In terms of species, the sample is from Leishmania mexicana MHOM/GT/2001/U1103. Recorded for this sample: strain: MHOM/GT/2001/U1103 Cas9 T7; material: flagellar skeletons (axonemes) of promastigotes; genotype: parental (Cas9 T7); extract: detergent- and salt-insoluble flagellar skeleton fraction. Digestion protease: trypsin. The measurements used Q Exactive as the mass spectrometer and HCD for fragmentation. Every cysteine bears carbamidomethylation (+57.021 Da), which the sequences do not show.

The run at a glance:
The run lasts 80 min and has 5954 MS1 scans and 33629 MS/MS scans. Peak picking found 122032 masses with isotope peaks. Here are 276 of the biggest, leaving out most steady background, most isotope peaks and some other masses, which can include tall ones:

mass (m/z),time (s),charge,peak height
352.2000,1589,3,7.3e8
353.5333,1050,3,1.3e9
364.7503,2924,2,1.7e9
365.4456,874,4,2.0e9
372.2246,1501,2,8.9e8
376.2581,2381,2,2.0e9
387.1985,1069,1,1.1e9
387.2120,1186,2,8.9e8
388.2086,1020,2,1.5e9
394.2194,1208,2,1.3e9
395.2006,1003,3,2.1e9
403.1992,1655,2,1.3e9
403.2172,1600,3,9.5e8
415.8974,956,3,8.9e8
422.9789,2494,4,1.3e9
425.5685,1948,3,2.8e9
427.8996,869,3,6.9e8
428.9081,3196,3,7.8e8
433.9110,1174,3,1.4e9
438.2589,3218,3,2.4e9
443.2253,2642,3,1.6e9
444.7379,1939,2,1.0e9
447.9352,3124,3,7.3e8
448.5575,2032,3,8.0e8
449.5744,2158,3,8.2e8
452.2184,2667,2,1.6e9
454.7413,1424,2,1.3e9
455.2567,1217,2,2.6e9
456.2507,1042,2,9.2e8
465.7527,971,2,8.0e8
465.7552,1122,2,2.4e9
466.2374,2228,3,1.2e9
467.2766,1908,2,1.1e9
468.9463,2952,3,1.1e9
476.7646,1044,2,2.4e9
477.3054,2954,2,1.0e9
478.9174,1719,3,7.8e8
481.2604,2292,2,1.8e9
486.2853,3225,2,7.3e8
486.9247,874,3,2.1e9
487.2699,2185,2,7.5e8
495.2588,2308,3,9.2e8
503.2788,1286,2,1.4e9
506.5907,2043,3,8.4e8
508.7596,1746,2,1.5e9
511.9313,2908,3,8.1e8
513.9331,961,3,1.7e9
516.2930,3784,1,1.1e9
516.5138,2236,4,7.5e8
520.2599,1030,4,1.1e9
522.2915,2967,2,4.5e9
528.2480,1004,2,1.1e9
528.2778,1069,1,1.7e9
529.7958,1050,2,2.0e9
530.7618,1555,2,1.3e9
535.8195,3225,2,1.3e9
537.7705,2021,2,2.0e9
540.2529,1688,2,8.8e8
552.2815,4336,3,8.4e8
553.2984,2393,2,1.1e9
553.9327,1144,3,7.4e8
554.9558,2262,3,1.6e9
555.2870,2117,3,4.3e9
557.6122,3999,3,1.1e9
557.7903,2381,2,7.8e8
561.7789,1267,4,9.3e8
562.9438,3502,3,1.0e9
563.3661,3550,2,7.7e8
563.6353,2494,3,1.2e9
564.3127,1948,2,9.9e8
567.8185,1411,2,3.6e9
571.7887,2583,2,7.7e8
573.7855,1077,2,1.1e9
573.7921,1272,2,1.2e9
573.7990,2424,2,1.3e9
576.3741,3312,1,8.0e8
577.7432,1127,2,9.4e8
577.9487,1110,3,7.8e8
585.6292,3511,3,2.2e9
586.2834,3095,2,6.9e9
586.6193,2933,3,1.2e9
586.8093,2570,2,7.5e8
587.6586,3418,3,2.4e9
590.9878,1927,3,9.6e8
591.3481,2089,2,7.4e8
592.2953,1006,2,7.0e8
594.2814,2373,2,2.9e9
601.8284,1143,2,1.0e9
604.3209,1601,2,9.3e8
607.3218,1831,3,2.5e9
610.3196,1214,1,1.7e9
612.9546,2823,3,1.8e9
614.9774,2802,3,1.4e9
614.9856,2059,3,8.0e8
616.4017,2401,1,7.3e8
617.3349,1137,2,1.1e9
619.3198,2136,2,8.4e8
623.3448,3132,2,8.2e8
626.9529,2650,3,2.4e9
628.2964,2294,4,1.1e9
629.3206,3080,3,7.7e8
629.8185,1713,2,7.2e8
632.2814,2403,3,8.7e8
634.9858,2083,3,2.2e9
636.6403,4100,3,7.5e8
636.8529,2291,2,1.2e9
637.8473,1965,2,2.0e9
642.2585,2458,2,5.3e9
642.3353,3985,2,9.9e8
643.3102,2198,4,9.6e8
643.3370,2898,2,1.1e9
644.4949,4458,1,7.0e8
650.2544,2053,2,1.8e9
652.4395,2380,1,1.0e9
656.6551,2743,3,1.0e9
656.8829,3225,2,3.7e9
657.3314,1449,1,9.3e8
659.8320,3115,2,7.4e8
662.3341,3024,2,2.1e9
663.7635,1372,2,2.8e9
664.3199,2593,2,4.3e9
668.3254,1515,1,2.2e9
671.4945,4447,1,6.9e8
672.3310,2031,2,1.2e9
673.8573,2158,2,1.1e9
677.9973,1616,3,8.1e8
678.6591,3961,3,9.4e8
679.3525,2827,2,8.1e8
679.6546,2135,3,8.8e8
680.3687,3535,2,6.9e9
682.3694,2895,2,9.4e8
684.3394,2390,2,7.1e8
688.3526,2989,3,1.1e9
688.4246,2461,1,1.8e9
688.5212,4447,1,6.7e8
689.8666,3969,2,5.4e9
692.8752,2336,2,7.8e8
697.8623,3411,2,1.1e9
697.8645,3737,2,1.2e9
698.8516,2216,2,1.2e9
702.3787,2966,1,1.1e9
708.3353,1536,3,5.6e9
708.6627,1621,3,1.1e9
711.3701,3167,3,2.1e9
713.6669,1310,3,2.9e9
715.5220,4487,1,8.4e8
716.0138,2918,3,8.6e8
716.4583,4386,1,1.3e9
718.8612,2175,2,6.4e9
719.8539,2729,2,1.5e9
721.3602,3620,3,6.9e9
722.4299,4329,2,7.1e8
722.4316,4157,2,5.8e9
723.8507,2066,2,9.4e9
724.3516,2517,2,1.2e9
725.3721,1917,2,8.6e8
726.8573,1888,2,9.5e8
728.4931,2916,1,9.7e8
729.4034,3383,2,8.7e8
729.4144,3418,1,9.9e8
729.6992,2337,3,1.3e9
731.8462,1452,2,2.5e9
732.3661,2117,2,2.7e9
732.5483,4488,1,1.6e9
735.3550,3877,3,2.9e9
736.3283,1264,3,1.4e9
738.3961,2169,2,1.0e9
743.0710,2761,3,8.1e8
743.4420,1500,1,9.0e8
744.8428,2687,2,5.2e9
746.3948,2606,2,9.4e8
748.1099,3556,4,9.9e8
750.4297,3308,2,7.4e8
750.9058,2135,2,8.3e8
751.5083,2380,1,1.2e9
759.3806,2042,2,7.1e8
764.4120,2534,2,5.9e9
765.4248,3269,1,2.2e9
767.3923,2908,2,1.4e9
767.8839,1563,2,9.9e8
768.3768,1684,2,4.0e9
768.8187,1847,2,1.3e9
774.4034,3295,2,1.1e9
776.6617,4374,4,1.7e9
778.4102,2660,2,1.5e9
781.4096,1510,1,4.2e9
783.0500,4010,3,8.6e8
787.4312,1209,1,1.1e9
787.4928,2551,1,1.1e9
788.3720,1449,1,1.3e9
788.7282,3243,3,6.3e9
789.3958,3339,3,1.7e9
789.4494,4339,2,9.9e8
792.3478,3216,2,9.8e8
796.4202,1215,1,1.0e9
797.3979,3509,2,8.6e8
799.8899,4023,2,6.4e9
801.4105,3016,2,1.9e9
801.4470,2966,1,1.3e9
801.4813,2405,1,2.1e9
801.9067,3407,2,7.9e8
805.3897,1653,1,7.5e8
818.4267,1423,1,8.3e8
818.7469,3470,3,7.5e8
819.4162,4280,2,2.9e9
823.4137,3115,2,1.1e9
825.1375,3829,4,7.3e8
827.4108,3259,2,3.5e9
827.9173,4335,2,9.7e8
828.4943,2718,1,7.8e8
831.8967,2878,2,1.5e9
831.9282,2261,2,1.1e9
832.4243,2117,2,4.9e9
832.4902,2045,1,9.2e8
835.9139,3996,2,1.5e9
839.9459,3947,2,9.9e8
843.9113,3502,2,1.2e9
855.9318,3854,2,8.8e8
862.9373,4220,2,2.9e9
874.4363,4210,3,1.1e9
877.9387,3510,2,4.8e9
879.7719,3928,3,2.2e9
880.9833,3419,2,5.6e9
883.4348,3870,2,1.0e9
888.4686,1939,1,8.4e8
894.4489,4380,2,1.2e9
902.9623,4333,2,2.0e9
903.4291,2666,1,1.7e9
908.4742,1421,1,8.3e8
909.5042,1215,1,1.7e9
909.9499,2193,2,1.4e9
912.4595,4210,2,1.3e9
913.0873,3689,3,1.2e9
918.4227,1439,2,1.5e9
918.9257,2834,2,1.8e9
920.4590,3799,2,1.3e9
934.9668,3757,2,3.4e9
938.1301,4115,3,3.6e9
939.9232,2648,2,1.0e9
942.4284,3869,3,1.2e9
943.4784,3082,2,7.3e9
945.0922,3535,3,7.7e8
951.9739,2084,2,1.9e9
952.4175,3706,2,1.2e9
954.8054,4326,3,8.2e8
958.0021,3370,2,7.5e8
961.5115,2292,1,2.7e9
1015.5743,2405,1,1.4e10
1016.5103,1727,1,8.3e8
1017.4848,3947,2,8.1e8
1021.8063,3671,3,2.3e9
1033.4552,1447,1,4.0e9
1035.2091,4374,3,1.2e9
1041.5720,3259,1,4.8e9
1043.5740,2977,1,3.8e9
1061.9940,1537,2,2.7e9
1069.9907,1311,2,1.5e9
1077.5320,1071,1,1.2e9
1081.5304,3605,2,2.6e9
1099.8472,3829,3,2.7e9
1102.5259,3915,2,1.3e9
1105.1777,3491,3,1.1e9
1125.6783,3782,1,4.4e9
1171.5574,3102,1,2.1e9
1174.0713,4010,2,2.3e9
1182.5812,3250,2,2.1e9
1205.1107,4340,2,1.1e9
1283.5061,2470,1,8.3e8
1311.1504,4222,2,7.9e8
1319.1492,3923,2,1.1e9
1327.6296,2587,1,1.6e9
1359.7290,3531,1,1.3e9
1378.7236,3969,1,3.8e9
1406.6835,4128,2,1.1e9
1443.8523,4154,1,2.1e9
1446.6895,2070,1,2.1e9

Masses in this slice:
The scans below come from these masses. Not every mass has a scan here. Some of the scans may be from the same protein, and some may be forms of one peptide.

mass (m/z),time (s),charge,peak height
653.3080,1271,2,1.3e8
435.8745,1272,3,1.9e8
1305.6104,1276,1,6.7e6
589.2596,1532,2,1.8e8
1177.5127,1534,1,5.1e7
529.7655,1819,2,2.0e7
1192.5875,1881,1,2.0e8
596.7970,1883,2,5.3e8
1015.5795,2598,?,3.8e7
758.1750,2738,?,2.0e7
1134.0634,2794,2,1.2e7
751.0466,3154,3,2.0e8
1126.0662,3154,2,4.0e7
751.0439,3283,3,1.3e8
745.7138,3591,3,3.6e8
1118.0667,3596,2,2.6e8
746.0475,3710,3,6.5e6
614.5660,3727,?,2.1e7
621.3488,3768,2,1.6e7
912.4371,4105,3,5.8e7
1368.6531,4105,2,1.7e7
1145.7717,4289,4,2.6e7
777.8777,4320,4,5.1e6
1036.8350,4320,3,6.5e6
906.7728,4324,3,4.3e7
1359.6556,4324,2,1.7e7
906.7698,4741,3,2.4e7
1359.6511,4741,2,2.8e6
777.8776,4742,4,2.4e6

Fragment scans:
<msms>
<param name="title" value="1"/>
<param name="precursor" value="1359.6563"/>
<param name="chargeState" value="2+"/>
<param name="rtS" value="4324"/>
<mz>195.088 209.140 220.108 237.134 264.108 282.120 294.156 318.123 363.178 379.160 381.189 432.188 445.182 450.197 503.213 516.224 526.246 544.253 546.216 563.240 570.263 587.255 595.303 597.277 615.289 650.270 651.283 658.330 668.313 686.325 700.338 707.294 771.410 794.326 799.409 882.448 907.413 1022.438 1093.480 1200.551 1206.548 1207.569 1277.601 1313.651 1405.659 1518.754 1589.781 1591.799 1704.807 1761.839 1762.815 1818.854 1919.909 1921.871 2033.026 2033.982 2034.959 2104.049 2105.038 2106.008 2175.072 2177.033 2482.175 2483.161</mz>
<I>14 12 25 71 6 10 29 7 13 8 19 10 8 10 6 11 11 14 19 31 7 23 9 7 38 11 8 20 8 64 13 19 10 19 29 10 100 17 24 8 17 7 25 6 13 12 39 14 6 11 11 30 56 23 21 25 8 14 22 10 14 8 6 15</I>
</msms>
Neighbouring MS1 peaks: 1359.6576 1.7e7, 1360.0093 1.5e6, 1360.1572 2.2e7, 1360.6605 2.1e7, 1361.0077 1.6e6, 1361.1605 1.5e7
Leading candidate: VHGSYAAITGGDALQALADLSGSPMCR (99%)
Marked peaks:
563.24 → y4
650.27 → y5
707.29 → y6
794.33 → y7
907.41 → y8
1022.44 → y9
1093.48 → y10
1206.55 → y11
1277.60 → y12
1405.66 → y13
1518.75 → y14
1589.78 → y15
1704.81 → y16
1761.84 → y17
1818.85 → y18
1919.91 → y19
2104.05 → y21
2175.07 → y22
2482.18 → y25
237.13 → b2
294.16 → b3
381.19 → b4
544.25 → b5
615.29 → b6
686.33 → b7
799.41 → b8
1200.55 → b13
1313.65 → b14
318.12 → y2-NH3
546.22 → y4-NH3
363.18 → b4-H2O
526.25 → b5-H2O
597.28 → b6-H2O
668.31 → b7-H2O
882.45 → b9-H2O
209.14 → a2
658.33 → a7
195.09 → HG internal
264.11 → HGS-H2O internal
282.12 → HGS internal
379.16 → GSYA internal
445.18 → HGSY internal
2105.04 → y21 M+1
2483.16 → y25 M+1

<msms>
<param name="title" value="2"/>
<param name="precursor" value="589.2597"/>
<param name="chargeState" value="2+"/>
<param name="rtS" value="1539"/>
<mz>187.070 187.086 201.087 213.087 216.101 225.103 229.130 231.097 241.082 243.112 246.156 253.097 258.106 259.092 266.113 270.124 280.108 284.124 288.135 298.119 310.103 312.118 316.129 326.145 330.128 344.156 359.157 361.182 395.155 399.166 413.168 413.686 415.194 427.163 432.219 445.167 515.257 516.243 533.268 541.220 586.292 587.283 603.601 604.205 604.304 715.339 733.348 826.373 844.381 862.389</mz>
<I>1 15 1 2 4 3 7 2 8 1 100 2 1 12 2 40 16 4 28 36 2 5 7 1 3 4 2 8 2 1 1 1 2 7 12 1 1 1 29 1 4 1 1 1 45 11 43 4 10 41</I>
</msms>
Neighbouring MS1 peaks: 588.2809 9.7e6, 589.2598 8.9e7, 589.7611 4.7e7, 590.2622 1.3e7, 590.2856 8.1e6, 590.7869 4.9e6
Leading candidate: EWEEATADAR (99%)
Marked peaks:
246.16 → y2
361.18 → y3
432.22 → y4
533.27 → y5
604.30 → y6
733.35 → y7
862.39 → y8
316.13 → b2
445.17 → b3
229.13 → y2-NH3
344.16 → y3-NH3
415.19 → y4-NH3
515.26 → y5-H2O
516.24 → y5-NH3
586.29 → y6-H2O
587.28 → y6-NH3
715.34 → y7-H2O
844.38 → y8-H2O
298.12 → b2-H2O
427.16 → b3-H2O
288.14 → a2
187.07 → AD internal
201.09 → EA internal
231.10 → EE-CO internal
241.08 → EE-H2O internal
258.11 → ADA internal
259.09 → EE internal
312.12 → EEA-H2O internal
330.13 → EEA internal
359.16 → ATAD internal

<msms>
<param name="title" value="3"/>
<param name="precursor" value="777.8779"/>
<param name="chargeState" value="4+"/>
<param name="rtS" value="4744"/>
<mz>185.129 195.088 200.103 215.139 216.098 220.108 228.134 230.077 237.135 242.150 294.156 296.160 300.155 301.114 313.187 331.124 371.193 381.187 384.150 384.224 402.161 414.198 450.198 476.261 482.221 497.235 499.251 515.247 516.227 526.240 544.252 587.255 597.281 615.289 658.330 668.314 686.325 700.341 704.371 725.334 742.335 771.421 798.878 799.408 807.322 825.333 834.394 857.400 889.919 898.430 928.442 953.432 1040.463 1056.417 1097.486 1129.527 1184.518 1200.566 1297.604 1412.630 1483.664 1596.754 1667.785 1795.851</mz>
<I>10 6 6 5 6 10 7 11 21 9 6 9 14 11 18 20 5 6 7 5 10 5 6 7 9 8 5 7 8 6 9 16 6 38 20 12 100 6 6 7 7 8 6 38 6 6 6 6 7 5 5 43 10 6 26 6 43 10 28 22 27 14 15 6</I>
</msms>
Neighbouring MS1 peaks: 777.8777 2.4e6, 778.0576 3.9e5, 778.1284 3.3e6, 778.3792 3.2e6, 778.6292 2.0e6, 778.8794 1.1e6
Against scan 1, the neutral mass is about 390.18 Da heavier. Shared peaks include scan 1's b2, b3, b4, b5, b6, b7, b8 and b13. Moved by the same mass: scan 1's y4 to 953.43 (y7 here), y5 to 1040.46 (y8 here), y6 to 1097.49 (y9 here), y7 to 1184.52 (y10 here), y8 to 1297.60 (y11 here).
Leading candidate: VHGSYAAITGGDALQALADLSGSPMCRFDK (99%)
Marked peaks:
725.33 → y5
953.43 → y7
1040.46 → y8
1097.49 → y9
1184.52 → y10
1297.60 → y11
1412.63 → y12
1483.66 → y13
742.34 → y13 2+
1596.75 → y14
798.88 → y14 2+
1667.79 → y15
834.39 → y15 2+
1795.85 → y16
898.43 → y16 2+
237.14 → b2
294.16 → b3
381.19 → b4
544.25 → b5
615.29 → b6
686.33 → b7
799.41 → b8
1129.53 → b12
1200.57 → b13
889.92 → y16-NH3 2+
526.24 → b5-H2O
597.28 → b6-H2O
668.31 → b7-H2O
658.33 → a7
185.13 → AI internal
195.09 → HG internal
200.10 → QA internal
215.14 → IT internal
216.10 → TGG internal
230.08 → GGD internal
242.15 → LQ internal
300.16 → DAL internal
301.11 → GGDA internal
313.19 → ALQ internal
331.12 → TGGD internal
371.19 → ALAD internal
384.22 → ALQA internal
807.32 → PMCRFD internal

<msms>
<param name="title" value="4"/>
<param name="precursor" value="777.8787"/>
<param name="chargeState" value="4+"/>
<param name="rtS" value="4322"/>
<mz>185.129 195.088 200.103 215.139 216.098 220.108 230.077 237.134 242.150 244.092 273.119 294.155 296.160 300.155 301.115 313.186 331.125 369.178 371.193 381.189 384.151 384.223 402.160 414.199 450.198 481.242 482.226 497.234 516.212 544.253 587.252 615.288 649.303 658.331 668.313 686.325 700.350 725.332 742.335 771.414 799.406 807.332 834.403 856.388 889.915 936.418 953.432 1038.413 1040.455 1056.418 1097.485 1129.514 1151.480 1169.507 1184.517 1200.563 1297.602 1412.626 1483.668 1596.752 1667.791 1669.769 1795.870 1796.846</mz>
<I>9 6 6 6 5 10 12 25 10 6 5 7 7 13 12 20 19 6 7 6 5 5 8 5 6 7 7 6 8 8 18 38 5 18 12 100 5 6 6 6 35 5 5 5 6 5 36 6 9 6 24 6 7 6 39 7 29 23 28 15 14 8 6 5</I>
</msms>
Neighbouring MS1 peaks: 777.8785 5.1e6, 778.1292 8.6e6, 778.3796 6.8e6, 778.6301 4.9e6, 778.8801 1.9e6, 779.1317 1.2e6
Same precursor as scan 3, but 7 min earlier. The peaks in common include scan 3's y11, y12, y13, y13 2+, y14, y15, y15 2+ and y16.
Leading candidate: VHGSYAAITGGDALQALADLSGSPMCRFDK (99%)
Marked peaks:
725.33 → y5
856.39 → y6
953.43 → y7
1040.46 → y8
1097.49 → y9
1184.52 → y10
1297.60 → y11
649.30 → y11 2+
1412.63 → y12
1483.67 → y13
742.34 → y13 2+
1596.75 → y14
1667.79 → y15
834.40 → y15 2+
1795.87 → y16
237.13 → b2
294.16 → b3
381.19 → b4
544.25 → b5
615.29 → b6
686.33 → b7
799.41 → b8
1129.51 → b12
1200.56 → b13
936.42 → y7-NH3
889.92 → y16-NH3 2+
668.31 → b7-H2O
658.33 → a7
771.41 → a8
185.13 → AI internal
195.09 → HG internal
200.10 → QA internal
215.14 → IT internal
216.10 → TGG internal
230.08 → GGD internal
242.15 → LQ internal
244.09 → GDA internal
300.16 → DAL internal
301.12 → GGDA internal
313.19 → ALQ internal
331.13 → TGGD internal
371.19 → ALAD internal
384.22 → ALQA internal
807.33 → PMCRFD internal

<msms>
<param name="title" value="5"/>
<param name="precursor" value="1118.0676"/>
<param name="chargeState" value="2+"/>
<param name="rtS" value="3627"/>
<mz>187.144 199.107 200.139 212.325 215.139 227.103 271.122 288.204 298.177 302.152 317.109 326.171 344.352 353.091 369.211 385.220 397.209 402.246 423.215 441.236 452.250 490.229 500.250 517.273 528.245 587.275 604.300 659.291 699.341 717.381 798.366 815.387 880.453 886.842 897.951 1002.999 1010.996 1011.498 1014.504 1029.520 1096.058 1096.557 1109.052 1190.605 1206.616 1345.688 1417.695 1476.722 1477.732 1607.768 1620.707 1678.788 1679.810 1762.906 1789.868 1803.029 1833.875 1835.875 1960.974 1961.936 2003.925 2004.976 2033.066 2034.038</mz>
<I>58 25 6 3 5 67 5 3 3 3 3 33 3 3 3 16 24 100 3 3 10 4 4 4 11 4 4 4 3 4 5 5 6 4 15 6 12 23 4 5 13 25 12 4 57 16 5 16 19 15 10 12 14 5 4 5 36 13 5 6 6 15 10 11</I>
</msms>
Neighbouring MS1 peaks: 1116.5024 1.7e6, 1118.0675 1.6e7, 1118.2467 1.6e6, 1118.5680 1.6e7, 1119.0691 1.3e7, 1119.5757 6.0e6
Leading candidate: TIPEVAMMRPTQYLSDNIR (99%)
Marked peaks:
288.20 → y2
402.25 → y3
517.27 → y4
604.30 → y5
717.38 → y6
880.45 → y7
1206.62 → y10
897.95 → y15 2+
1011.00 → y17 2+
215.14 → b2
441.24 → b4
1029.52 → b9
1833.88 → b16
385.22 → y3-NH3
500.25 → y4-NH3
587.28 → y5-NH3
1345.69 → y11-NH3
1476.72 → y12-NH3
1607.77 → y13-NH3
1678.79 → y14-NH3
1011.50 → b9-H2O
187.14 → a2
1109.05 → parent-H2O 2+
199.11 → PT internal
227.10 → PE internal
302.15 → VAM internal
317.11 → SDN internal
326.17 → PEV internal
397.21 → PEVA internal
490.23 → AMMR internal
528.25 → PEVAM internal
659.29 → PEVAMM internal
1477.73 → y12-NH3 M+1

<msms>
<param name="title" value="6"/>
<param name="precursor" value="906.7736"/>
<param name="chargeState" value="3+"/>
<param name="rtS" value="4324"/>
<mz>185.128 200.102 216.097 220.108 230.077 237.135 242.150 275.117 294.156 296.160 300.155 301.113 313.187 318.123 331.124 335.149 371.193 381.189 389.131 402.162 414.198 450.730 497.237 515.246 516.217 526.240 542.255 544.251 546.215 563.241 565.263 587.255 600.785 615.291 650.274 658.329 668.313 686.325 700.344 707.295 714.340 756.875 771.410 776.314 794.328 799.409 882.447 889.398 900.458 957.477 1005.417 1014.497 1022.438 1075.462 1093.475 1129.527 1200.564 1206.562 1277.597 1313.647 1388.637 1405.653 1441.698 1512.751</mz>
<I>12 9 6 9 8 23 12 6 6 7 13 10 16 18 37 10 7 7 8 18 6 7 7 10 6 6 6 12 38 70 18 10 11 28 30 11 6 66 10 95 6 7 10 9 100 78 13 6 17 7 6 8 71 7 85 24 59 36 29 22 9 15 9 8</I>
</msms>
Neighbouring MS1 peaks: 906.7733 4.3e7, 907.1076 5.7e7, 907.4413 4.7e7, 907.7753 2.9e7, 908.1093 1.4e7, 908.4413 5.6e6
The same neutral mass as scan 1, at another charge and at about the same time. Recurring here: scan 1's y5, y6, y7, y9, y10, y11, y12 and y13.
Leading candidate: VHGSYAAITGGDALQALADLSGSPMCR (99%)
Marked peaks:
335.15 → y2
563.24 → y4
650.27 → y5
707.30 → y6
794.33 → y7
1022.44 → y9
1093.48 → y10
1206.56 → y11
1277.60 → y12
1405.65 → y13
237.14 → b2
294.16 → b3
381.19 → b4
544.25 → b5
615.29 → b6
686.33 → b7
799.41 → b8
900.46 → b9
450.73 → b9 2+
957.48 → b10
1014.50 → b11
1129.53 → b12
565.26 → b12 2+
1200.56 → b13
600.79 → b13 2+
1313.65 → b14
1441.70 → b15
1512.75 → b16
756.88 → b16 2+
318.12 → y2-NH3
546.22 → y4-NH3
776.31 → y7-H2O
889.40 → y8-H2O
1005.42 → y9-NH3
1075.46 → y10-H2O
1388.64 → y13-NH3
526.24 → b5-H2O
668.31 → b7-H2O
882.45 → b9-H2O
658.33 → a7
771.41 → a8
185.13 → AI internal
200.10 → QA internal
216.10 → TGG internal
230.08 → GGD internal
242.15 → LQ internal
300.16 → DAL internal
301.11 → GGDA internal
313.19 → ALQ internal
331.12 → TGGD internal
371.19 → ALAD internal
389.13 → PMC internal

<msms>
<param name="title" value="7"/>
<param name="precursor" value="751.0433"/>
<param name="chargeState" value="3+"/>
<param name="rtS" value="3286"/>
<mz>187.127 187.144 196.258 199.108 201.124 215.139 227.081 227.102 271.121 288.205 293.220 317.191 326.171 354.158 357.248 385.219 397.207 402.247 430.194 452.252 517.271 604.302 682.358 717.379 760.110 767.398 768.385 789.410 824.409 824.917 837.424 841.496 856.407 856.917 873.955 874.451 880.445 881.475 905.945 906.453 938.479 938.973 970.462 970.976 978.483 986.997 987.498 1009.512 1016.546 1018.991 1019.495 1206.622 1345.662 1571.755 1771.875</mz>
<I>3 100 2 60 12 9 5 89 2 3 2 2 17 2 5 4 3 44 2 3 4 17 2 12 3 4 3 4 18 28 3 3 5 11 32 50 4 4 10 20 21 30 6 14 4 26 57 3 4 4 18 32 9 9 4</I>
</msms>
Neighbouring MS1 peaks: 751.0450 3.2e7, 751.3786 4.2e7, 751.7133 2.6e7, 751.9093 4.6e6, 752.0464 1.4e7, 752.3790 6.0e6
Relative to scan 5, this peptide measures about 15.99 Da heavier. Recurring here: scan 5's b2, y2, y3, y4, y5, y6, y7 and y10. Shifted by that mass, divided by the ion's charge: that scan's y15 2+ to 905.95, y17 2+ to 1018.99.
Leading candidate: TIPEVAM(ox)MRPTQYLSDNIR (65%); TIPEVAMM(ox)RPTQYLSDNIR (30%)
Localization is not certain.
Marked peaks (top candidate):
288.21 → y2
402.25 → y3
517.27 → y4
604.30 → y5
717.38 → y6
880.45 → y7
1206.62 → y10
856.41 → y14 2+
905.95 → y15 2+
970.46 → y16 2+
1018.99 → y17 2+
215.14 → b2
824.41 → b14 2+
385.22 → y3-NH3
1345.66 → y11-NH3
987.00 → y17-CH4SO 2+
187.14 → a2
326.17 → PEV internal
397.21 → PEVA internal
430.19 → LSDN internal
824.92 → b14 2+ M+1
906.45 → y15 2+ M+1
987.50 → y17-CH4SO 2+ M+1

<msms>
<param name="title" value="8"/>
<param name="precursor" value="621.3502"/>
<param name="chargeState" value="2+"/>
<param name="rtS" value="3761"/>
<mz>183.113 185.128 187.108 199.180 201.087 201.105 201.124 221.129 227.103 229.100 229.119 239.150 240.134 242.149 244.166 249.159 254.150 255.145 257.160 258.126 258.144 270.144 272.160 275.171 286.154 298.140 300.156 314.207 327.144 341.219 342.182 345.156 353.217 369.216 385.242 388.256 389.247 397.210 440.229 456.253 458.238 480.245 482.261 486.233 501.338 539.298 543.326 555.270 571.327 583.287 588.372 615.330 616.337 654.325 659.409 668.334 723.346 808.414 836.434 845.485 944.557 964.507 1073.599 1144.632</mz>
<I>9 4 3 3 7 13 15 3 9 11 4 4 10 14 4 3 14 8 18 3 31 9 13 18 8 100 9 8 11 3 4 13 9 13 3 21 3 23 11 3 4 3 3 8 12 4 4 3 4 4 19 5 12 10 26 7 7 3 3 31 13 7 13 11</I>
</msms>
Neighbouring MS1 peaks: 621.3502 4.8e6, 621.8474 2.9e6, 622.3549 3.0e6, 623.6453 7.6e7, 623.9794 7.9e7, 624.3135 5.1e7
Leading candidate: PAEVWASLLQK (99%)
Marked peaks:
275.17 → y2
388.26 → y3
501.34 → y4
588.37 → y5
659.41 → y6
845.49 → y7
944.56 → y8
1073.60 → y9
1144.63 → y10
298.14 → b3
397.21 → b4
583.29 → b5
654.33 → b6
257.16 → y2-H2O
258.14 → y2-NH3
723.35 → b7-H2O
836.43 → b8-H2O
270.14 → a3
369.22 → a4
183.11 → SL-H2O internal
201.09 → AE internal
201.12 → SL internal
229.12 → EV internal
242.15 → LQ internal
254.15 → ASL-H2O internal
258.13 → WA internal
272.16 → ASL internal
286.15 → VW internal
300.16 → AEV internal
314.21 → SLL internal
327.14 → WAS-H2O internal
345.16 → WAS internal
385.24 → ASLL internal
458.24 → WASL internal
486.23 → AEVW internal

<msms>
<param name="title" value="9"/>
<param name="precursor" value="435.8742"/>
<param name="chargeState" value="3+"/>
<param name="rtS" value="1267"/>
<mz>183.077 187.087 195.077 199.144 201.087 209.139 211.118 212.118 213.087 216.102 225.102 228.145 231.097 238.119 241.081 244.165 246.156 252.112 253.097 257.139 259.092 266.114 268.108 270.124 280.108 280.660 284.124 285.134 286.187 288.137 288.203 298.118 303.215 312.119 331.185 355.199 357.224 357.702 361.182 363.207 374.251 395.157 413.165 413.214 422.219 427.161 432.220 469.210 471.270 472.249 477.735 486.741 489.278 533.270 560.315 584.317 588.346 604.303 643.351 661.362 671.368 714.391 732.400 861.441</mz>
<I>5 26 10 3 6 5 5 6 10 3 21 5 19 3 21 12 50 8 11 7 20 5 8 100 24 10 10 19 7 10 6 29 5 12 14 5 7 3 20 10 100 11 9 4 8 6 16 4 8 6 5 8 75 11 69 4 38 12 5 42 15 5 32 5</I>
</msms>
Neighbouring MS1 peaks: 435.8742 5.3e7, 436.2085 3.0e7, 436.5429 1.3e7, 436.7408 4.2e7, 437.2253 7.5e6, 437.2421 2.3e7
Relative to scan 2, the neutral mass is about 128.10 Da heavier. Moved by the same mass: that scan's y2 to 374.25 (y3 here), y3 to 489.28 (y4 here), y4 to 560.32 (y5 here), y5 to 661.36 (y6 here), y6 to 732.40 (y7 here).
Leading candidate: EWEEATADARK (99%)
Marked peaks:
303.22 → y2
374.25 → y3
489.28 → y4
560.32 → y5
280.66 → y5 2+
661.36 → y6
331.19 → y6 2+
732.40 → y7
861.44 → y8
286.19 → y2-NH3
357.22 → y3-NH3
471.27 → y4-H2O
472.25 → y4-NH3
643.35 → y6-H2O
714.39 → y7-H2O
357.70 → y7-H2O 2+
422.22 → y8-H2O 2+
486.74 → y9-H2O 2+
298.12 → b2-H2O
427.16 → b3-H2O
288.14 → a2
183.08 → EA-H2O internal
201.09 → EA internal
228.15 → AR internal
231.10 → EE-CO internal
241.08 → EE-H2O internal
259.09 → EE internal

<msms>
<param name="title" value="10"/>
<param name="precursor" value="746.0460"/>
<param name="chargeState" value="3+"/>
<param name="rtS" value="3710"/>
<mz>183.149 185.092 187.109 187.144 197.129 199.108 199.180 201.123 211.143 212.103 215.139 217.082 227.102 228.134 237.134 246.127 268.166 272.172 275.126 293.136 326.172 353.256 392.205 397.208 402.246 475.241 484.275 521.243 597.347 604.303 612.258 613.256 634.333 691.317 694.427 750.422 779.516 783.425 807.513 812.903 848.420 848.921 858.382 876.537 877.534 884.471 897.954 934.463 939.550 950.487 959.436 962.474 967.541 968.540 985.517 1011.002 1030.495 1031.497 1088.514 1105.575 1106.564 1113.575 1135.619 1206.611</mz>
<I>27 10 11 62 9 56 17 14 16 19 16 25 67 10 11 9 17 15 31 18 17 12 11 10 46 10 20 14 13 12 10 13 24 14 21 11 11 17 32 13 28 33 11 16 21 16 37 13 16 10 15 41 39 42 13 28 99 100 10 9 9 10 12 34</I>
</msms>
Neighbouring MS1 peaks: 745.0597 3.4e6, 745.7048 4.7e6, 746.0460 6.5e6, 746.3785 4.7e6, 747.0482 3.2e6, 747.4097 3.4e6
Leading candidate: TIPEVAMMRPTQYLSDNIR as its M+1 isotope (90%)
Marked peaks:
402.25 → y3
604.30 → y5
1206.61 → y10
812.90 → y13 2+
848.42 → y14 2+
897.95 → y15 2+
962.47 → y16 2+
1011.00 → y17 2+
215.14 → b2
197.13 → b2-H2O
187.14 → a2
326.17 → PEV internal
397.21 → PEVA internal
848.92 → y14 2+ M+1

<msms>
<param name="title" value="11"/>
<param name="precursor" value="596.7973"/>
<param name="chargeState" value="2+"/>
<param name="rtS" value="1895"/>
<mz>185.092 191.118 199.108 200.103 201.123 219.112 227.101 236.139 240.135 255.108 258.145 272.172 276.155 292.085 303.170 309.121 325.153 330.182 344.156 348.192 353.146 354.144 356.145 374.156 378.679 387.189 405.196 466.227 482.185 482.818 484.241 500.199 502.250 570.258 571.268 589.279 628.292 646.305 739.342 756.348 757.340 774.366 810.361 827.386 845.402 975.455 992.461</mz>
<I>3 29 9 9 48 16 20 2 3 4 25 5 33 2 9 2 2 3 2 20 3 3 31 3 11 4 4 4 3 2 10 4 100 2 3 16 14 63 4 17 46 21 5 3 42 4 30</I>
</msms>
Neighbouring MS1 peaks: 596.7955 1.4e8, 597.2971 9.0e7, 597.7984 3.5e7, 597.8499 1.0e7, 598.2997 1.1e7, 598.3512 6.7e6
Leading candidate: SIFAQGSPEEK (99%)
Marked peaks:
276.16 → y2
405.20 → y3
502.25 → y4
589.28 → y5
646.31 → y6
774.37 → y7
845.40 → y8
992.46 → y9
201.12 → b2
348.19 → b3
258.15 → y2-H2O
387.19 → y3-H2O
484.24 → y4-H2O
571.27 → y5-H2O
628.29 → y6-H2O
756.35 → y7-H2O
757.34 → y7-NH3
378.68 → y7-H2O 2+
827.39 → y8-H2O
975.46 → y9-NH3
330.18 → b3-H2O
185.09 → SP internal
191.12 → FA-CO internal
199.11 → PE-CO internal
200.10 → AQ internal
219.11 → FA internal
227.10 → PE internal
344.16 → AQGS internal
356.15 → PEE internal

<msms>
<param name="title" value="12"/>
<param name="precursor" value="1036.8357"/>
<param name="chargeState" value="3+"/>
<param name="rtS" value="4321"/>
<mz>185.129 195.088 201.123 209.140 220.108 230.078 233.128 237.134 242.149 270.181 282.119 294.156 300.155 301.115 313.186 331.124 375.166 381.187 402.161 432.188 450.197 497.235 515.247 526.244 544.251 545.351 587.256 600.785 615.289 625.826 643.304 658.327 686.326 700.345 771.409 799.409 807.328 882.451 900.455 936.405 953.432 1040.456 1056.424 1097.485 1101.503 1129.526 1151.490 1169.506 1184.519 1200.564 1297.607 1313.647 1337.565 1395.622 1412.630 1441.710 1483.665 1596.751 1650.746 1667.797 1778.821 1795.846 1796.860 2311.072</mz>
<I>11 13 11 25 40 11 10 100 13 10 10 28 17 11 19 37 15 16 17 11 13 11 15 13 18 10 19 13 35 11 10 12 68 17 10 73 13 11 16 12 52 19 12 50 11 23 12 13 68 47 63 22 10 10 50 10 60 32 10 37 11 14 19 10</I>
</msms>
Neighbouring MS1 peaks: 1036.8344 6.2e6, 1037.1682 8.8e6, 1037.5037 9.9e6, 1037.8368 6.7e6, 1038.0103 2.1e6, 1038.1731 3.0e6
The same neutral mass as scan 4, in a different charge state and at about the same time. Shared peaks include that scan's y9, y10, y11, y12, y13, y14, y15 and y16.
Leading candidate: VHGSYAAITGGDALQALADLSGSPMCRFDK (99%)
Marked peaks:
953.43 → y7
1040.46 → y8
1097.49 → y9
1184.52 → y10
1297.61 → y11
1412.63 → y12
1483.67 → y13
1596.75 → y14
1667.80 → y15
1795.85 → y16
237.13 → b2
294.16 → b3
381.19 → b4
544.25 → b5
615.29 → b6
686.33 → b7
799.41 → b8
900.46 → b9
1129.53 → b12
1200.56 → b13
600.79 → b13 2+
1313.65 → b14
1441.71 → b15
936.41 → y7-NH3
1650.75 → y15-NH3
1778.82 → y16-NH3
526.24 → b5-H2O
882.45 → b9-H2O
209.14 → a2
658.33 → a7
771.41 → a8
185.13 → AI internal
195.09 → HG internal
201.12 → LS internal
230.08 → GGD internal
242.15 → LQ internal
282.12 → HGS internal
300.16 → DAL internal
301.12 → GGDA internal
313.19 → ALQ internal
331.12 → TGGD internal
807.33 → PMCRFD internal
1796.86 → y16 M+1

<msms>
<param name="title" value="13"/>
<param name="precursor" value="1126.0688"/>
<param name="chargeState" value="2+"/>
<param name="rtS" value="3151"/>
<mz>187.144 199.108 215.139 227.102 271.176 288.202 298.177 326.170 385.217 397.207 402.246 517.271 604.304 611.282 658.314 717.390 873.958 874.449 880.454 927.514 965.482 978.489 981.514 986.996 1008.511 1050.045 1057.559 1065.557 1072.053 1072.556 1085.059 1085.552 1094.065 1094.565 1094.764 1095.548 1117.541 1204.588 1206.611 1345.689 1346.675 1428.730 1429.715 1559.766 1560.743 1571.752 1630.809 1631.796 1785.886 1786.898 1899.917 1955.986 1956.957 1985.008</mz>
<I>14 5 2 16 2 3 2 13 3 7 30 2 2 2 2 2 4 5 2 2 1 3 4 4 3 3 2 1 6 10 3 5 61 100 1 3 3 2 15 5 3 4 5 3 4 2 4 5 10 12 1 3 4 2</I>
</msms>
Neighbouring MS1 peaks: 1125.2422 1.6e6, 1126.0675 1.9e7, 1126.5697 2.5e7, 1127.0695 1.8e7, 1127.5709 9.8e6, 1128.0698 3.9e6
Compared with scan 5, this peptide measures about 16.00 Da heavier. The peaks in common include scan 5's b2, y2, y3, y4, y5, y6, y7 and y10.
Leading candidate: TIPEVAM(ox)MRPTQYLSDNIR (55%); TIPEVAMM(ox)RPTQYLSDNIR (40%)
Localization is not certain.
Marked peaks (top candidate):
288.20 → y2
402.25 → y3
517.27 → y4
604.30 → y5
717.39 → y6
880.45 → y7
1008.51 → y8
1206.61 → y10
215.14 → b2
271.18 → y2-NH3
385.22 → y3-NH3
1345.69 → y11-NH3
981.51 → b9-CH4SO
1630.81 → b14-NH3
1785.89 → b16-CH4SO
1899.92 → b17-CH4SO
187.14 → a2
1094.07 → parent-CH4SO 2+
1117.54 → parent-NH3 2+
326.17 → PEV internal
397.21 → PEVA internal
1094.57 → parent-CH4SO 2+ M+1
1786.90 → b16-CH4SO M+1

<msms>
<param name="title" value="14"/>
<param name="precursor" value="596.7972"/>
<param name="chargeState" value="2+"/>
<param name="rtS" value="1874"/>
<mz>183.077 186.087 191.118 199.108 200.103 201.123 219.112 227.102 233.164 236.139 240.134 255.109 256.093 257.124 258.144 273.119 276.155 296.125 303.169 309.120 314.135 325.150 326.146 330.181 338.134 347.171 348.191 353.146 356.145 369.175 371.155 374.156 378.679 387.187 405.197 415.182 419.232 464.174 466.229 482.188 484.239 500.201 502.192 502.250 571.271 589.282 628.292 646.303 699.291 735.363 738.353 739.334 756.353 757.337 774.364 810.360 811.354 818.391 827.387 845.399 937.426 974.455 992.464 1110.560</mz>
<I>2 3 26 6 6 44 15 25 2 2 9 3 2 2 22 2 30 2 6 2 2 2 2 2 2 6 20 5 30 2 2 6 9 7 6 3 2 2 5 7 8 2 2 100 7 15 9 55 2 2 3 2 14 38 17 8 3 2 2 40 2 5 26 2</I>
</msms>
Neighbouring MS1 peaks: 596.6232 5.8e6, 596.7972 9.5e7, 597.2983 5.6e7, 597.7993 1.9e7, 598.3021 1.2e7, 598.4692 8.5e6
Same precursor as scan 11 and at about the same time. Shared peaks include that scan's y2, y3, y4, y5, y6, y7, y8 and y9.
Leading candidate: SIFAQGSPEEK (99%)
Marked peaks:
276.16 → y2
405.20 → y3
502.25 → y4
589.28 → y5
646.30 → y6
774.36 → y7
845.40 → y8
992.46 → y9
201.12 → b2
348.19 → b3
419.23 → b4
258.14 → y2-H2O
387.19 → y3-H2O
484.24 → y4-H2O
571.27 → y5-H2O
628.29 → y6-H2O
756.35 → y7-H2O
757.34 → y7-NH3
378.68 → y7-H2O 2+
827.39 → y8-H2O
974.46 → y9-H2O
330.18 → b3-H2O
186.09 → QG internal
191.12 → FA-CO internal
199.11 → PE-CO internal
200.10 → AQ internal
219.11 → FA internal
227.10 → PE internal
255.11 → QGS-H2O internal
257.12 → AQG internal
273.12 → QGS internal
296.13 → SPE-H2O internal
314.14 → SPE internal
338.13 → PEE-H2O internal
347.17 → FAQ internal
356.15 → PEE internal
371.16 → GSPE internal

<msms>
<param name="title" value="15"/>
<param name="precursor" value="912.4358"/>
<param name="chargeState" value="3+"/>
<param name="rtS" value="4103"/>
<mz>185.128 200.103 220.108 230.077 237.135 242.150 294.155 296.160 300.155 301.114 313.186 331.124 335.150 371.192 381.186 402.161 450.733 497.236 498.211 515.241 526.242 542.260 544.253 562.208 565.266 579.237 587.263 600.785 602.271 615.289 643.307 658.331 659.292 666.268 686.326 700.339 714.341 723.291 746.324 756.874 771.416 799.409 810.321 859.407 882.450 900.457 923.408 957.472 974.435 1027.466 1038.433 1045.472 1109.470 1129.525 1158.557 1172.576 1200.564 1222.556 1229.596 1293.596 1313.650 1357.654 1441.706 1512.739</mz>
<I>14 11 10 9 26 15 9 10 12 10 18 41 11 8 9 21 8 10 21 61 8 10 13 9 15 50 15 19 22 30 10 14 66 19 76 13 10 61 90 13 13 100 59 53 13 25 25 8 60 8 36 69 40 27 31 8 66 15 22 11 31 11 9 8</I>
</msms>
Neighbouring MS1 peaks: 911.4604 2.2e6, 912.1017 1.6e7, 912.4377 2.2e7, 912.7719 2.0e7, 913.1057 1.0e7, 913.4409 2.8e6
Leading candidate: VHGSYAAITGGDALQALADLSGSPM(ox)CR as its M+1 isotope (99%)
Marked peaks:
335.15 → y2
579.24 → y4
666.27 → y5
723.29 → y6
810.32 → y7
923.41 → y8
1038.43 → y9
1109.47 → y10
1222.56 → y11
1293.60 → y12
237.14 → b2
294.16 → b3
381.19 → b4
544.25 → b5
615.29 → b6
686.33 → b7
799.41 → b8
900.46 → b9
450.73 → b9 2+
957.47 → b10
1129.53 → b12
565.27 → b12 2+
1200.56 → b13
600.79 → b13 2+
1313.65 → b14
1441.71 → b15
1512.74 → b16
756.87 → b16 2+
515.24 → y4-CH4SO
562.21 → y4-NH3
602.27 → y5-CH4SO
659.29 → y6-CH4SO
746.32 → y7-CH4SO
859.41 → y8-CH4SO
974.44 → y9-CH4SO
1045.47 → y10-CH4SO
1158.56 → y11-CH4SO
1229.60 → y12-CH4SO
1357.65 → y13-CH4SO
526.24 → b5-H2O
882.45 → b9-H2O
658.33 → a7
771.42 → a8
1172.58 → a13
185.13 → AI internal
200.10 → QA internal
230.08 → GGD internal
242.15 → LQ internal
300.16 → DAL internal
301.11 → GGDA internal
313.19 → ALQ internal
331.12 → TGGD internal
371.19 → ALAD internal

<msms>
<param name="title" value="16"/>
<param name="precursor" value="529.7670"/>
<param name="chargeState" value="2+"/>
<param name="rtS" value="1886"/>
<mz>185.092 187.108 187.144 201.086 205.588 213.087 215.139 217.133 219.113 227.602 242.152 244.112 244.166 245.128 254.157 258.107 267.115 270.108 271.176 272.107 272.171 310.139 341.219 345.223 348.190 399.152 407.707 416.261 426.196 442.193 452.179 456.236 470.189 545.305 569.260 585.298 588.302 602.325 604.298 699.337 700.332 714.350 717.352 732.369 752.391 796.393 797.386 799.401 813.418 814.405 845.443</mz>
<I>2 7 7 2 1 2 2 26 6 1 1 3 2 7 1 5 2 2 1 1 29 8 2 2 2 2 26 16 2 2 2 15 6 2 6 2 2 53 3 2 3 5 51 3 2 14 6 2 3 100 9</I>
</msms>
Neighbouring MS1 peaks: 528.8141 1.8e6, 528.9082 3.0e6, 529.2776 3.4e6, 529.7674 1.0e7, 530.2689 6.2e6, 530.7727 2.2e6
Leading candidate: FPPN(deam)GEAVAR (99%)
Marked peaks:
345.22 → y3
416.26 → y4
545.31 → y5
602.33 → y6
717.35 → y7
814.41 → y8
407.71 → y8 2+
456.24 → y9 2+
245.13 → b2
585.30 → y6-NH3
699.34 → y7-H2O
700.33 → y7-NH3
796.39 → y8-H2O
797.39 → y8-NH3
217.13 → a2
185.09 → PN(deam)-CO internal
201.09 → EA internal
213.09 → PN(deam) internal
242.15 → AVA internal
258.11 → GEA internal
270.11 → PN(deam)G internal
310.14 → PPN(deam) internal
399.15 → PN(deam)GE internal
470.19 → PN(deam)GEA internal
569.26 → PN(deam)GEAV internal

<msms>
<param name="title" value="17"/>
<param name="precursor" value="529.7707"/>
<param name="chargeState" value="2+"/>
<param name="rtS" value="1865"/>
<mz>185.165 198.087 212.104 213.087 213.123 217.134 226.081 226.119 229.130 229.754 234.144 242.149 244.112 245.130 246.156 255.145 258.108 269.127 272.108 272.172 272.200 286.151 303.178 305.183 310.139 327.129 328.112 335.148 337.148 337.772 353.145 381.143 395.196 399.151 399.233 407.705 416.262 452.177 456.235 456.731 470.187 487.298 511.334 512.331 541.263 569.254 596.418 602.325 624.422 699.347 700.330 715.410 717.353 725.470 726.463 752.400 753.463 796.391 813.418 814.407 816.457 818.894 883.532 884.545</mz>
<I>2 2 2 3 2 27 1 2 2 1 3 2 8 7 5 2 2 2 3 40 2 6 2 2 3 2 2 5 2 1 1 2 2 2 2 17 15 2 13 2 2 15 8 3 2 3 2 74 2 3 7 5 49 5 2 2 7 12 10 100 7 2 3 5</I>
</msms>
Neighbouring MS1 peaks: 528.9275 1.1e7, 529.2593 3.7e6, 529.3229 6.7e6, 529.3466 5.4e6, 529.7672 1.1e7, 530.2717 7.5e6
Same precursor as scan 16 and at about the same time. Shared peaks include scan 16's b2, y4, y6, y7, y8, y8 2+ and y9 2+.
Leading candidate: FPPN(deam)GEAVAR (99%)
Marked peaks:
246.16 → y2
416.26 → y4
602.33 → y6
717.35 → y7
814.41 → y8
407.71 → y8 2+
456.24 → y9 2+
245.13 → b2
229.13 → y2-NH3
399.23 → y4-NH3
699.35 → y7-H2O
700.33 → y7-NH3
796.39 → y8-H2O
217.13 → a2
213.09 → PN(deam) internal
242.15 → AVA internal
258.11 → GEA internal
310.14 → PPN(deam) internal
399.15 → PN(deam)GE internal
470.19 → PN(deam)GEA internal
569.25 → PN(deam)GEAV internal

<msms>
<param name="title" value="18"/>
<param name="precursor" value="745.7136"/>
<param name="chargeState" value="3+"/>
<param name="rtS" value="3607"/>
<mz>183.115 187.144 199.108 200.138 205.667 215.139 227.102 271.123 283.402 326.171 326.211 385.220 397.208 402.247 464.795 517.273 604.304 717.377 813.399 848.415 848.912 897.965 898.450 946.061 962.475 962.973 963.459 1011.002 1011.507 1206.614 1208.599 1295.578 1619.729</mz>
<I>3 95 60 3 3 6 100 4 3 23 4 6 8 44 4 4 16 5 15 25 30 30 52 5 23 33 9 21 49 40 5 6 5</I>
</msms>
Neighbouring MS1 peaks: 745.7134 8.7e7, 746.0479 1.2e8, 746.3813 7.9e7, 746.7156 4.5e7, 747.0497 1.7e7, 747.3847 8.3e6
Same neutral mass as scan 5, at another charge and at about the same time. Shared peaks include that scan's b2, y3, y4, y5, y10, y15 2+ and y17 2+.
Leading candidate: TIPEVAMMRPTQYLSDNIR (99%)
Marked peaks:
402.25 → y3
517.27 → y4
604.30 → y5
1206.61 → y10
848.42 → y14 2+
897.97 → y15 2+
962.48 → y16 2+
1011.00 → y17 2+
215.14 → b2
385.22 → y3-NH3
1011.51 → b9-H2O
187.14 → a2
199.11 → PT internal
227.10 → PE internal
326.17 → PEV internal
397.21 → PEVA internal
848.91 → y14 2+ M+1
962.97 → y16 2+ M+1

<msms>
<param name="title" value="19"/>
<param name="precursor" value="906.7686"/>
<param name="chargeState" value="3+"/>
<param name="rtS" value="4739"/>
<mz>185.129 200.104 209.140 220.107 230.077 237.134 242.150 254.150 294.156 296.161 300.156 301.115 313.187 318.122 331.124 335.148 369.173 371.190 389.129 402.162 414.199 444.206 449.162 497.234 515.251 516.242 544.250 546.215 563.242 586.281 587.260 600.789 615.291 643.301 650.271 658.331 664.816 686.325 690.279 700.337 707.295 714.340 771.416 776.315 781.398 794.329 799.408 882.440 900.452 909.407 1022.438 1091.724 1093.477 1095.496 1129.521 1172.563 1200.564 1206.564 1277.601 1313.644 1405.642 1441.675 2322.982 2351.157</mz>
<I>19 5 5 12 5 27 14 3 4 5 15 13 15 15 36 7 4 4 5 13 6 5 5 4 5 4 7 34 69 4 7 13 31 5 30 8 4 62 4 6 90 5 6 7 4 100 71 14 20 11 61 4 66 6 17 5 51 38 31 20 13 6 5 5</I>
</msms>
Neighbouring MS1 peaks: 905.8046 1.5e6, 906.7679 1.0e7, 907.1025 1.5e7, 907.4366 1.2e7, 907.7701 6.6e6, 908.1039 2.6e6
Same neutral mass as scan 1, at another charge, but 7 min later. The peaks in common include that scan's y5, y6, y7, y9, y10, y11, y12 and y13.
Leading candidate: VHGSYAAITGGDALQALADLSGSPMCR (99%)
Marked peaks:
335.15 → y2
563.24 → y4
650.27 → y5
707.30 → y6
794.33 → y7
1022.44 → y9
1093.48 → y10
1206.56 → y11
1277.60 → y12
1405.64 → y13
237.13 → b2
294.16 → b3
544.25 → b5
615.29 → b6
686.33 → b7
799.41 → b8
900.45 → b9
1129.52 → b12
1200.56 → b13
600.79 → b13 2+
1313.64 → b14
318.12 → y2-NH3
449.16 → y3-NH3
546.22 → y4-NH3
690.28 → y6-NH3
776.32 → y7-H2O
781.40 → b8-H2O
882.44 → b9-H2O
209.14 → a2
658.33 → a7
771.42 → a8
1172.56 → a13
185.13 → AI internal
200.10 → QA internal
230.08 → GGD internal
242.15 → LQ internal
300.16 → DAL internal
301.12 → GGDA internal
313.19 → ALQ internal
331.12 → TGGD internal
371.19 → ALAD internal
389.13 → PMC internal

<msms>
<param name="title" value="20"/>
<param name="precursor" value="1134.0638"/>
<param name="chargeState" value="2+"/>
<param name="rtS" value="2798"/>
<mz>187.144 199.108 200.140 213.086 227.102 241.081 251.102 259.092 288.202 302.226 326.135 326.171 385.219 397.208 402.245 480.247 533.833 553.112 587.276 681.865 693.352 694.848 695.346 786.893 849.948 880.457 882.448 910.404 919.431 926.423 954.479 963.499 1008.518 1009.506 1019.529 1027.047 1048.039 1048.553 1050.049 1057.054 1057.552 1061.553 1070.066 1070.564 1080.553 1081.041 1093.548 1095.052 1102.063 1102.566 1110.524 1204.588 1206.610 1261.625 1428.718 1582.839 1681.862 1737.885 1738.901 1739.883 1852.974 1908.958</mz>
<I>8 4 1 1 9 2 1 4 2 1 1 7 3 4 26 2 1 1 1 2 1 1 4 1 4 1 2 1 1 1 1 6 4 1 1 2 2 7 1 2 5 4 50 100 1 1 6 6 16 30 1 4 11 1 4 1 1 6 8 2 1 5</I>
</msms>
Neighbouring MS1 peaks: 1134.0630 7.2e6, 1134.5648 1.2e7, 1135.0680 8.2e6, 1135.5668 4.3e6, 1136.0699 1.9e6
Compared with scan 5, the neutral mass is about 31.99 Da heavier. The peaks in common include scan 5's y2, y3, y7 and y10.
Leading candidate: TIPEVAM(ox)M(ox)RPTQYLSDNIR (90%)
Marked peaks:
288.20 → y2
402.25 → y3
880.46 → y7
1008.52 → y8
1206.61 → y10
681.87 → y11 2+
385.22 → y3-NH3
587.28 → y5-NH3
187.14 → a2
1102.06 → parent-CH4SO 2+
1102.57 → parent-CH4SO 2+ M+1

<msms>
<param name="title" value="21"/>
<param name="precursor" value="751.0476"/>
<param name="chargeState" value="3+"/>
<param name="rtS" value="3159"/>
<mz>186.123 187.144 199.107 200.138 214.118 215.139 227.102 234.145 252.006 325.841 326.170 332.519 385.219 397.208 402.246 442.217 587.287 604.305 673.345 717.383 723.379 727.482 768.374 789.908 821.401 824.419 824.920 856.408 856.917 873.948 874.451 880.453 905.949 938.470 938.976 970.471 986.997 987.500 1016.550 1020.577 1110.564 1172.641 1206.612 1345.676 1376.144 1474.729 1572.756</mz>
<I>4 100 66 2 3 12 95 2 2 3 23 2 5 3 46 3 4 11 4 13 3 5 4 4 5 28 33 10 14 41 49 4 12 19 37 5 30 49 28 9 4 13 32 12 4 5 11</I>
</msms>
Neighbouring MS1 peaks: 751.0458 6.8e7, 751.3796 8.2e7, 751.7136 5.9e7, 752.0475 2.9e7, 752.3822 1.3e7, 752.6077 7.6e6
Relative to scan 20, this peptide measures about 15.99 Da lighter. Recurring here: scan 20's y3, y7 and y10.
Leading candidate: TIPEVAM(ox)MRPTQYLSDNIR (70%); TIPEVAMM(ox)RPTQYLSDNIR (30%)
Localization is not certain.
Marked peaks (top candidate):
402.25 → y3
604.31 → y5
717.38 → y6
880.45 → y7
1206.61 → y10
856.41 → y14 2+
905.95 → y15 2+
970.47 → y16 2+
215.14 → b2
824.42 → b14 2+
385.22 → y3-NH3
1345.68 → y11-NH3
673.35 → y11-NH3 2+
873.95 → y15-CH4SO 2+
938.47 → y16-CH4SO 2+
187.14 → a2
326.17 → PEV internal
397.21 → PEVA internal
824.92 → b14 2+ M+1
856.92 → y14 2+ M+1
874.45 → y15-CH4SO 2+ M+1
938.98 → y16-CH4SO 2+ M+1

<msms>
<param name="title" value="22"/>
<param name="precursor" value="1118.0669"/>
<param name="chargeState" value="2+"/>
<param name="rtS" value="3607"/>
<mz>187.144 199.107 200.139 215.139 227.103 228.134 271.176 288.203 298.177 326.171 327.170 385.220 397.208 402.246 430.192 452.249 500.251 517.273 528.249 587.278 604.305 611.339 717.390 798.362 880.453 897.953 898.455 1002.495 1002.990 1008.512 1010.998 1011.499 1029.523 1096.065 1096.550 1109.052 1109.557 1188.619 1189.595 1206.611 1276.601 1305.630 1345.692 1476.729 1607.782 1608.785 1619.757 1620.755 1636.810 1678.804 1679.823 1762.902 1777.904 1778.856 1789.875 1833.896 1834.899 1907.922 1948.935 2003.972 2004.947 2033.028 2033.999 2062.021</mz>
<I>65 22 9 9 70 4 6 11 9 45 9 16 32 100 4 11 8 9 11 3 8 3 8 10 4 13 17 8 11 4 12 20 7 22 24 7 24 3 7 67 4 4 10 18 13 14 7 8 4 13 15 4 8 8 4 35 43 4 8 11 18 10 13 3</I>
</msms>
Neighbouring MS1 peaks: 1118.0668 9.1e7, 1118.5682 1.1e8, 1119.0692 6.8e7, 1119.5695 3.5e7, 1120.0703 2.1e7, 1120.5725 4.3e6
Same neutral mass as scan 18, in a different charge state and at about the same time. Recurring here: scan 18's b2, y3, y4, y5, y10, y15 2+ and y17 2+.
Leading candidate: TIPEVAMMRPTQYLSDNIR (99%)
Marked peaks:
288.20 → y2
402.25 → y3
517.27 → y4
604.31 → y5
717.39 → y6
880.45 → y7
1008.51 → y8
1109.56 → y9
1206.61 → y10
897.95 → y15 2+
1011.00 → y17 2+
215.14 → b2
611.34 → b6
1029.52 → b9
1833.90 → b16
271.18 → y2-NH3
385.22 → y3-NH3
500.25 → y4-NH3
587.28 → y5-NH3
1189.60 → y10-NH3
1345.69 → y11-NH3
1476.73 → y12-NH3
1678.80 → y14-NH3
2003.97 → y17-NH3
1002.50 → y17-NH3 2+
187.14 → a2
1109.05 → parent-H2O 2+
199.11 → PT internal
200.14 → NI-CO internal
227.10 → PE internal
228.13 → NI internal
326.17 → PEV internal
397.21 → PEVA internal
430.19 → LSDN internal
528.25 → PEVAM internal
898.46 → y15 2+ M+1
1002.99 → y17-NH3 2+ M+1
1011.50 → y17 2+ M+1
1834.90 → b16 M+1

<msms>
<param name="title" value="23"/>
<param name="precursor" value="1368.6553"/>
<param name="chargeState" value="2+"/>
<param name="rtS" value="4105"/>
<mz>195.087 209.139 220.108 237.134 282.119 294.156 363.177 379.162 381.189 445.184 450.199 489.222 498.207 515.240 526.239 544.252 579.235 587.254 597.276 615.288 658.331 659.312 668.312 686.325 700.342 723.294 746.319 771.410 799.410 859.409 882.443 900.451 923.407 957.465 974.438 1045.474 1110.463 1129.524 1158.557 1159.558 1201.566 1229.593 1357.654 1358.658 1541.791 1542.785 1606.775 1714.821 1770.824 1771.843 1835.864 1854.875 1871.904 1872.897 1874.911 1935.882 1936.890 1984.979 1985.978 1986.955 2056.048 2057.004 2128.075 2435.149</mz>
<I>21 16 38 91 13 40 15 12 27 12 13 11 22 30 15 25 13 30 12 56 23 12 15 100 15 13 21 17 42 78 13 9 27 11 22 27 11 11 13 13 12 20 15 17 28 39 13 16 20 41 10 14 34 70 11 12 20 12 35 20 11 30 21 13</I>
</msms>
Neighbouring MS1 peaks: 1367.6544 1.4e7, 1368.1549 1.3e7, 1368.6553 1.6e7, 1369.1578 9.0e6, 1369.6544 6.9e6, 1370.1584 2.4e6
Leading candidate: VHGSYAAITGGDALQALADLSGSPM(ox)CR as its M+2 isotope (95%)
Marked peaks:
579.24 → y4
723.29 → y6
923.41 → y8
1935.88 → y19
237.13 → b2
294.16 → b3
381.19 → b4
544.25 → b5
615.29 → b6
686.33 → b7
799.41 → b8
900.45 → b9
957.47 → b10
1129.52 → b12
515.24 → y4-CH4SO
746.32 → y7-CH4SO
859.41 → y8-CH4SO
974.44 → y9-CH4SO
1045.47 → y10-CH4SO
1158.56 → y11-CH4SO
1229.59 → y12-CH4SO
1357.65 → y13-CH4SO
1984.98 → y20-CH4SO
363.18 → b4-H2O
526.24 → b5-H2O
597.28 → b6-H2O
668.31 → b7-H2O
882.44 → b9-H2O
209.14 → a2
658.33 → a7
771.41 → a8
1358.66 → parent-H2O 2+
282.12 → HGS internal
379.16 → GSYA internal
445.18 → HGSY internal
1159.56 → y11-CH4SO M+1
1936.89 → y19 M+1
1985.98 → y20-CH4SO M+1

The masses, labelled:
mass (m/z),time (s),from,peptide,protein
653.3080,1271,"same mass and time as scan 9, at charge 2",EWEEATADARK,Calpain catalytic domain-containing protein (E8NHG6)
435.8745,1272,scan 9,EWEEATADARK,Calpain catalytic domain-containing protein (E8NHG6)
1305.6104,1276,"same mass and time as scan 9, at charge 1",EWEEATADARK,Calpain catalytic domain-containing protein (E8NHG6)
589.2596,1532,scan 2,EWEEATADAR,Calpain catalytic domain-containing protein (E8NHG6)
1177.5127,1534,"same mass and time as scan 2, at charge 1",EWEEATADAR,Calpain catalytic domain-containing protein (E8NHG6)
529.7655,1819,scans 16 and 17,FPPN(deam)GEAVAR,Calpain catalytic domain-containing protein (E8NHG6)
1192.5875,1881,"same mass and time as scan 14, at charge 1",SIFAQGSPEEK,Calpain catalytic domain-containing protein (E8NHG6)
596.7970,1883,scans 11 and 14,SIFAQGSPEEK,Calpain catalytic domain-containing protein (E8NHG6)
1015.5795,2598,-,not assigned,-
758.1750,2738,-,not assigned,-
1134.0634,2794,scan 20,TIPEVAM(ox)M(ox)RPTQYLSDNIR,Calpain catalytic domain-containing protein (E8NHG6)
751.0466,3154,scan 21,TIPEVAM(ox)MRPTQYLSDNIR (site uncertain),Calpain catalytic domain-containing protein (E8NHG6)
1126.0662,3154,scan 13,TIPEVAM(ox)MRPTQYLSDNIR (site uncertain),Calpain catalytic domain-containing protein (E8NHG6)
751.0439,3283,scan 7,TIPEVAM(ox)MRPTQYLSDNIR (site uncertain),Calpain catalytic domain-containing protein (E8NHG6)
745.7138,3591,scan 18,TIPEVAMMRPTQYLSDNIR,Calpain catalytic domain-containing protein (E8NHG6)
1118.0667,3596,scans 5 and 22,TIPEVAMMRPTQYLSDNIR,Calpain catalytic domain-containing protein (E8NHG6)
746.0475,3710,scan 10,TIPEVAMMRPTQYLSDNIR as its M+1 isotope,Calpain catalytic domain-containing protein (E8NHG6)
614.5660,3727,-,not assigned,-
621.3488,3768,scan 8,PAEVWASLLQK,Calpain catalytic domain-containing protein (E8NHG6)
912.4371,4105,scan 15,VHGSYAAITGGDALQALADLSGSPM(ox)CR as its M+1 isotope,Calpain catalytic domain-containing protein (E8NHG6)
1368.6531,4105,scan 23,VHGSYAAITGGDALQALADLSGSPM(ox)CR as its M+2 isotope,Calpain catalytic domain-containing protein (E8NHG6)
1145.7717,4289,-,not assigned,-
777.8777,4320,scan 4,VHGSYAAITGGDALQALADLSGSPMCRFDK,Calpain catalytic domain-containing protein (E8NHG6)
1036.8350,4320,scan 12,VHGSYAAITGGDALQALADLSGSPMCRFDK,Calpain catalytic domain-containing protein (E8NHG6)
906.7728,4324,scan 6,VHGSYAAITGGDALQALADLSGSPMCR,Calpain catalytic domain-containing protein (E8NHG6)
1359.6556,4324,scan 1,VHGSYAAITGGDALQALADLSGSPMCR,Calpain catalytic domain-containing protein (E8NHG6)
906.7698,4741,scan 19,VHGSYAAITGGDALQALADLSGSPMCR,Calpain catalytic domain-containing protein (E8NHG6)
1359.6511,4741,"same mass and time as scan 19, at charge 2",VHGSYAAITGGDALQALADLSGSPMCR,Calpain catalytic domain-containing protein (E8NHG6)
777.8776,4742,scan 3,VHGSYAAITGGDALQALADLSGSPMCRFDK,Calpain catalytic domain-containing protein (E8NHG6)

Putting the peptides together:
- Scans 1, 2, 3, 4, 5, 6, 7, 8, 9, 10, 11, 12, 13, 14, 15, 16, 17, 18, 19, 20, 21, 22 and 23: 8 peptides of Calpain catalytic domain-containing protein (LmxM_30_0440_1, E8NHG6). These scans cover residues 220-229, 236-254, 295-305, 345-355 and 360-400 of its 724 residues.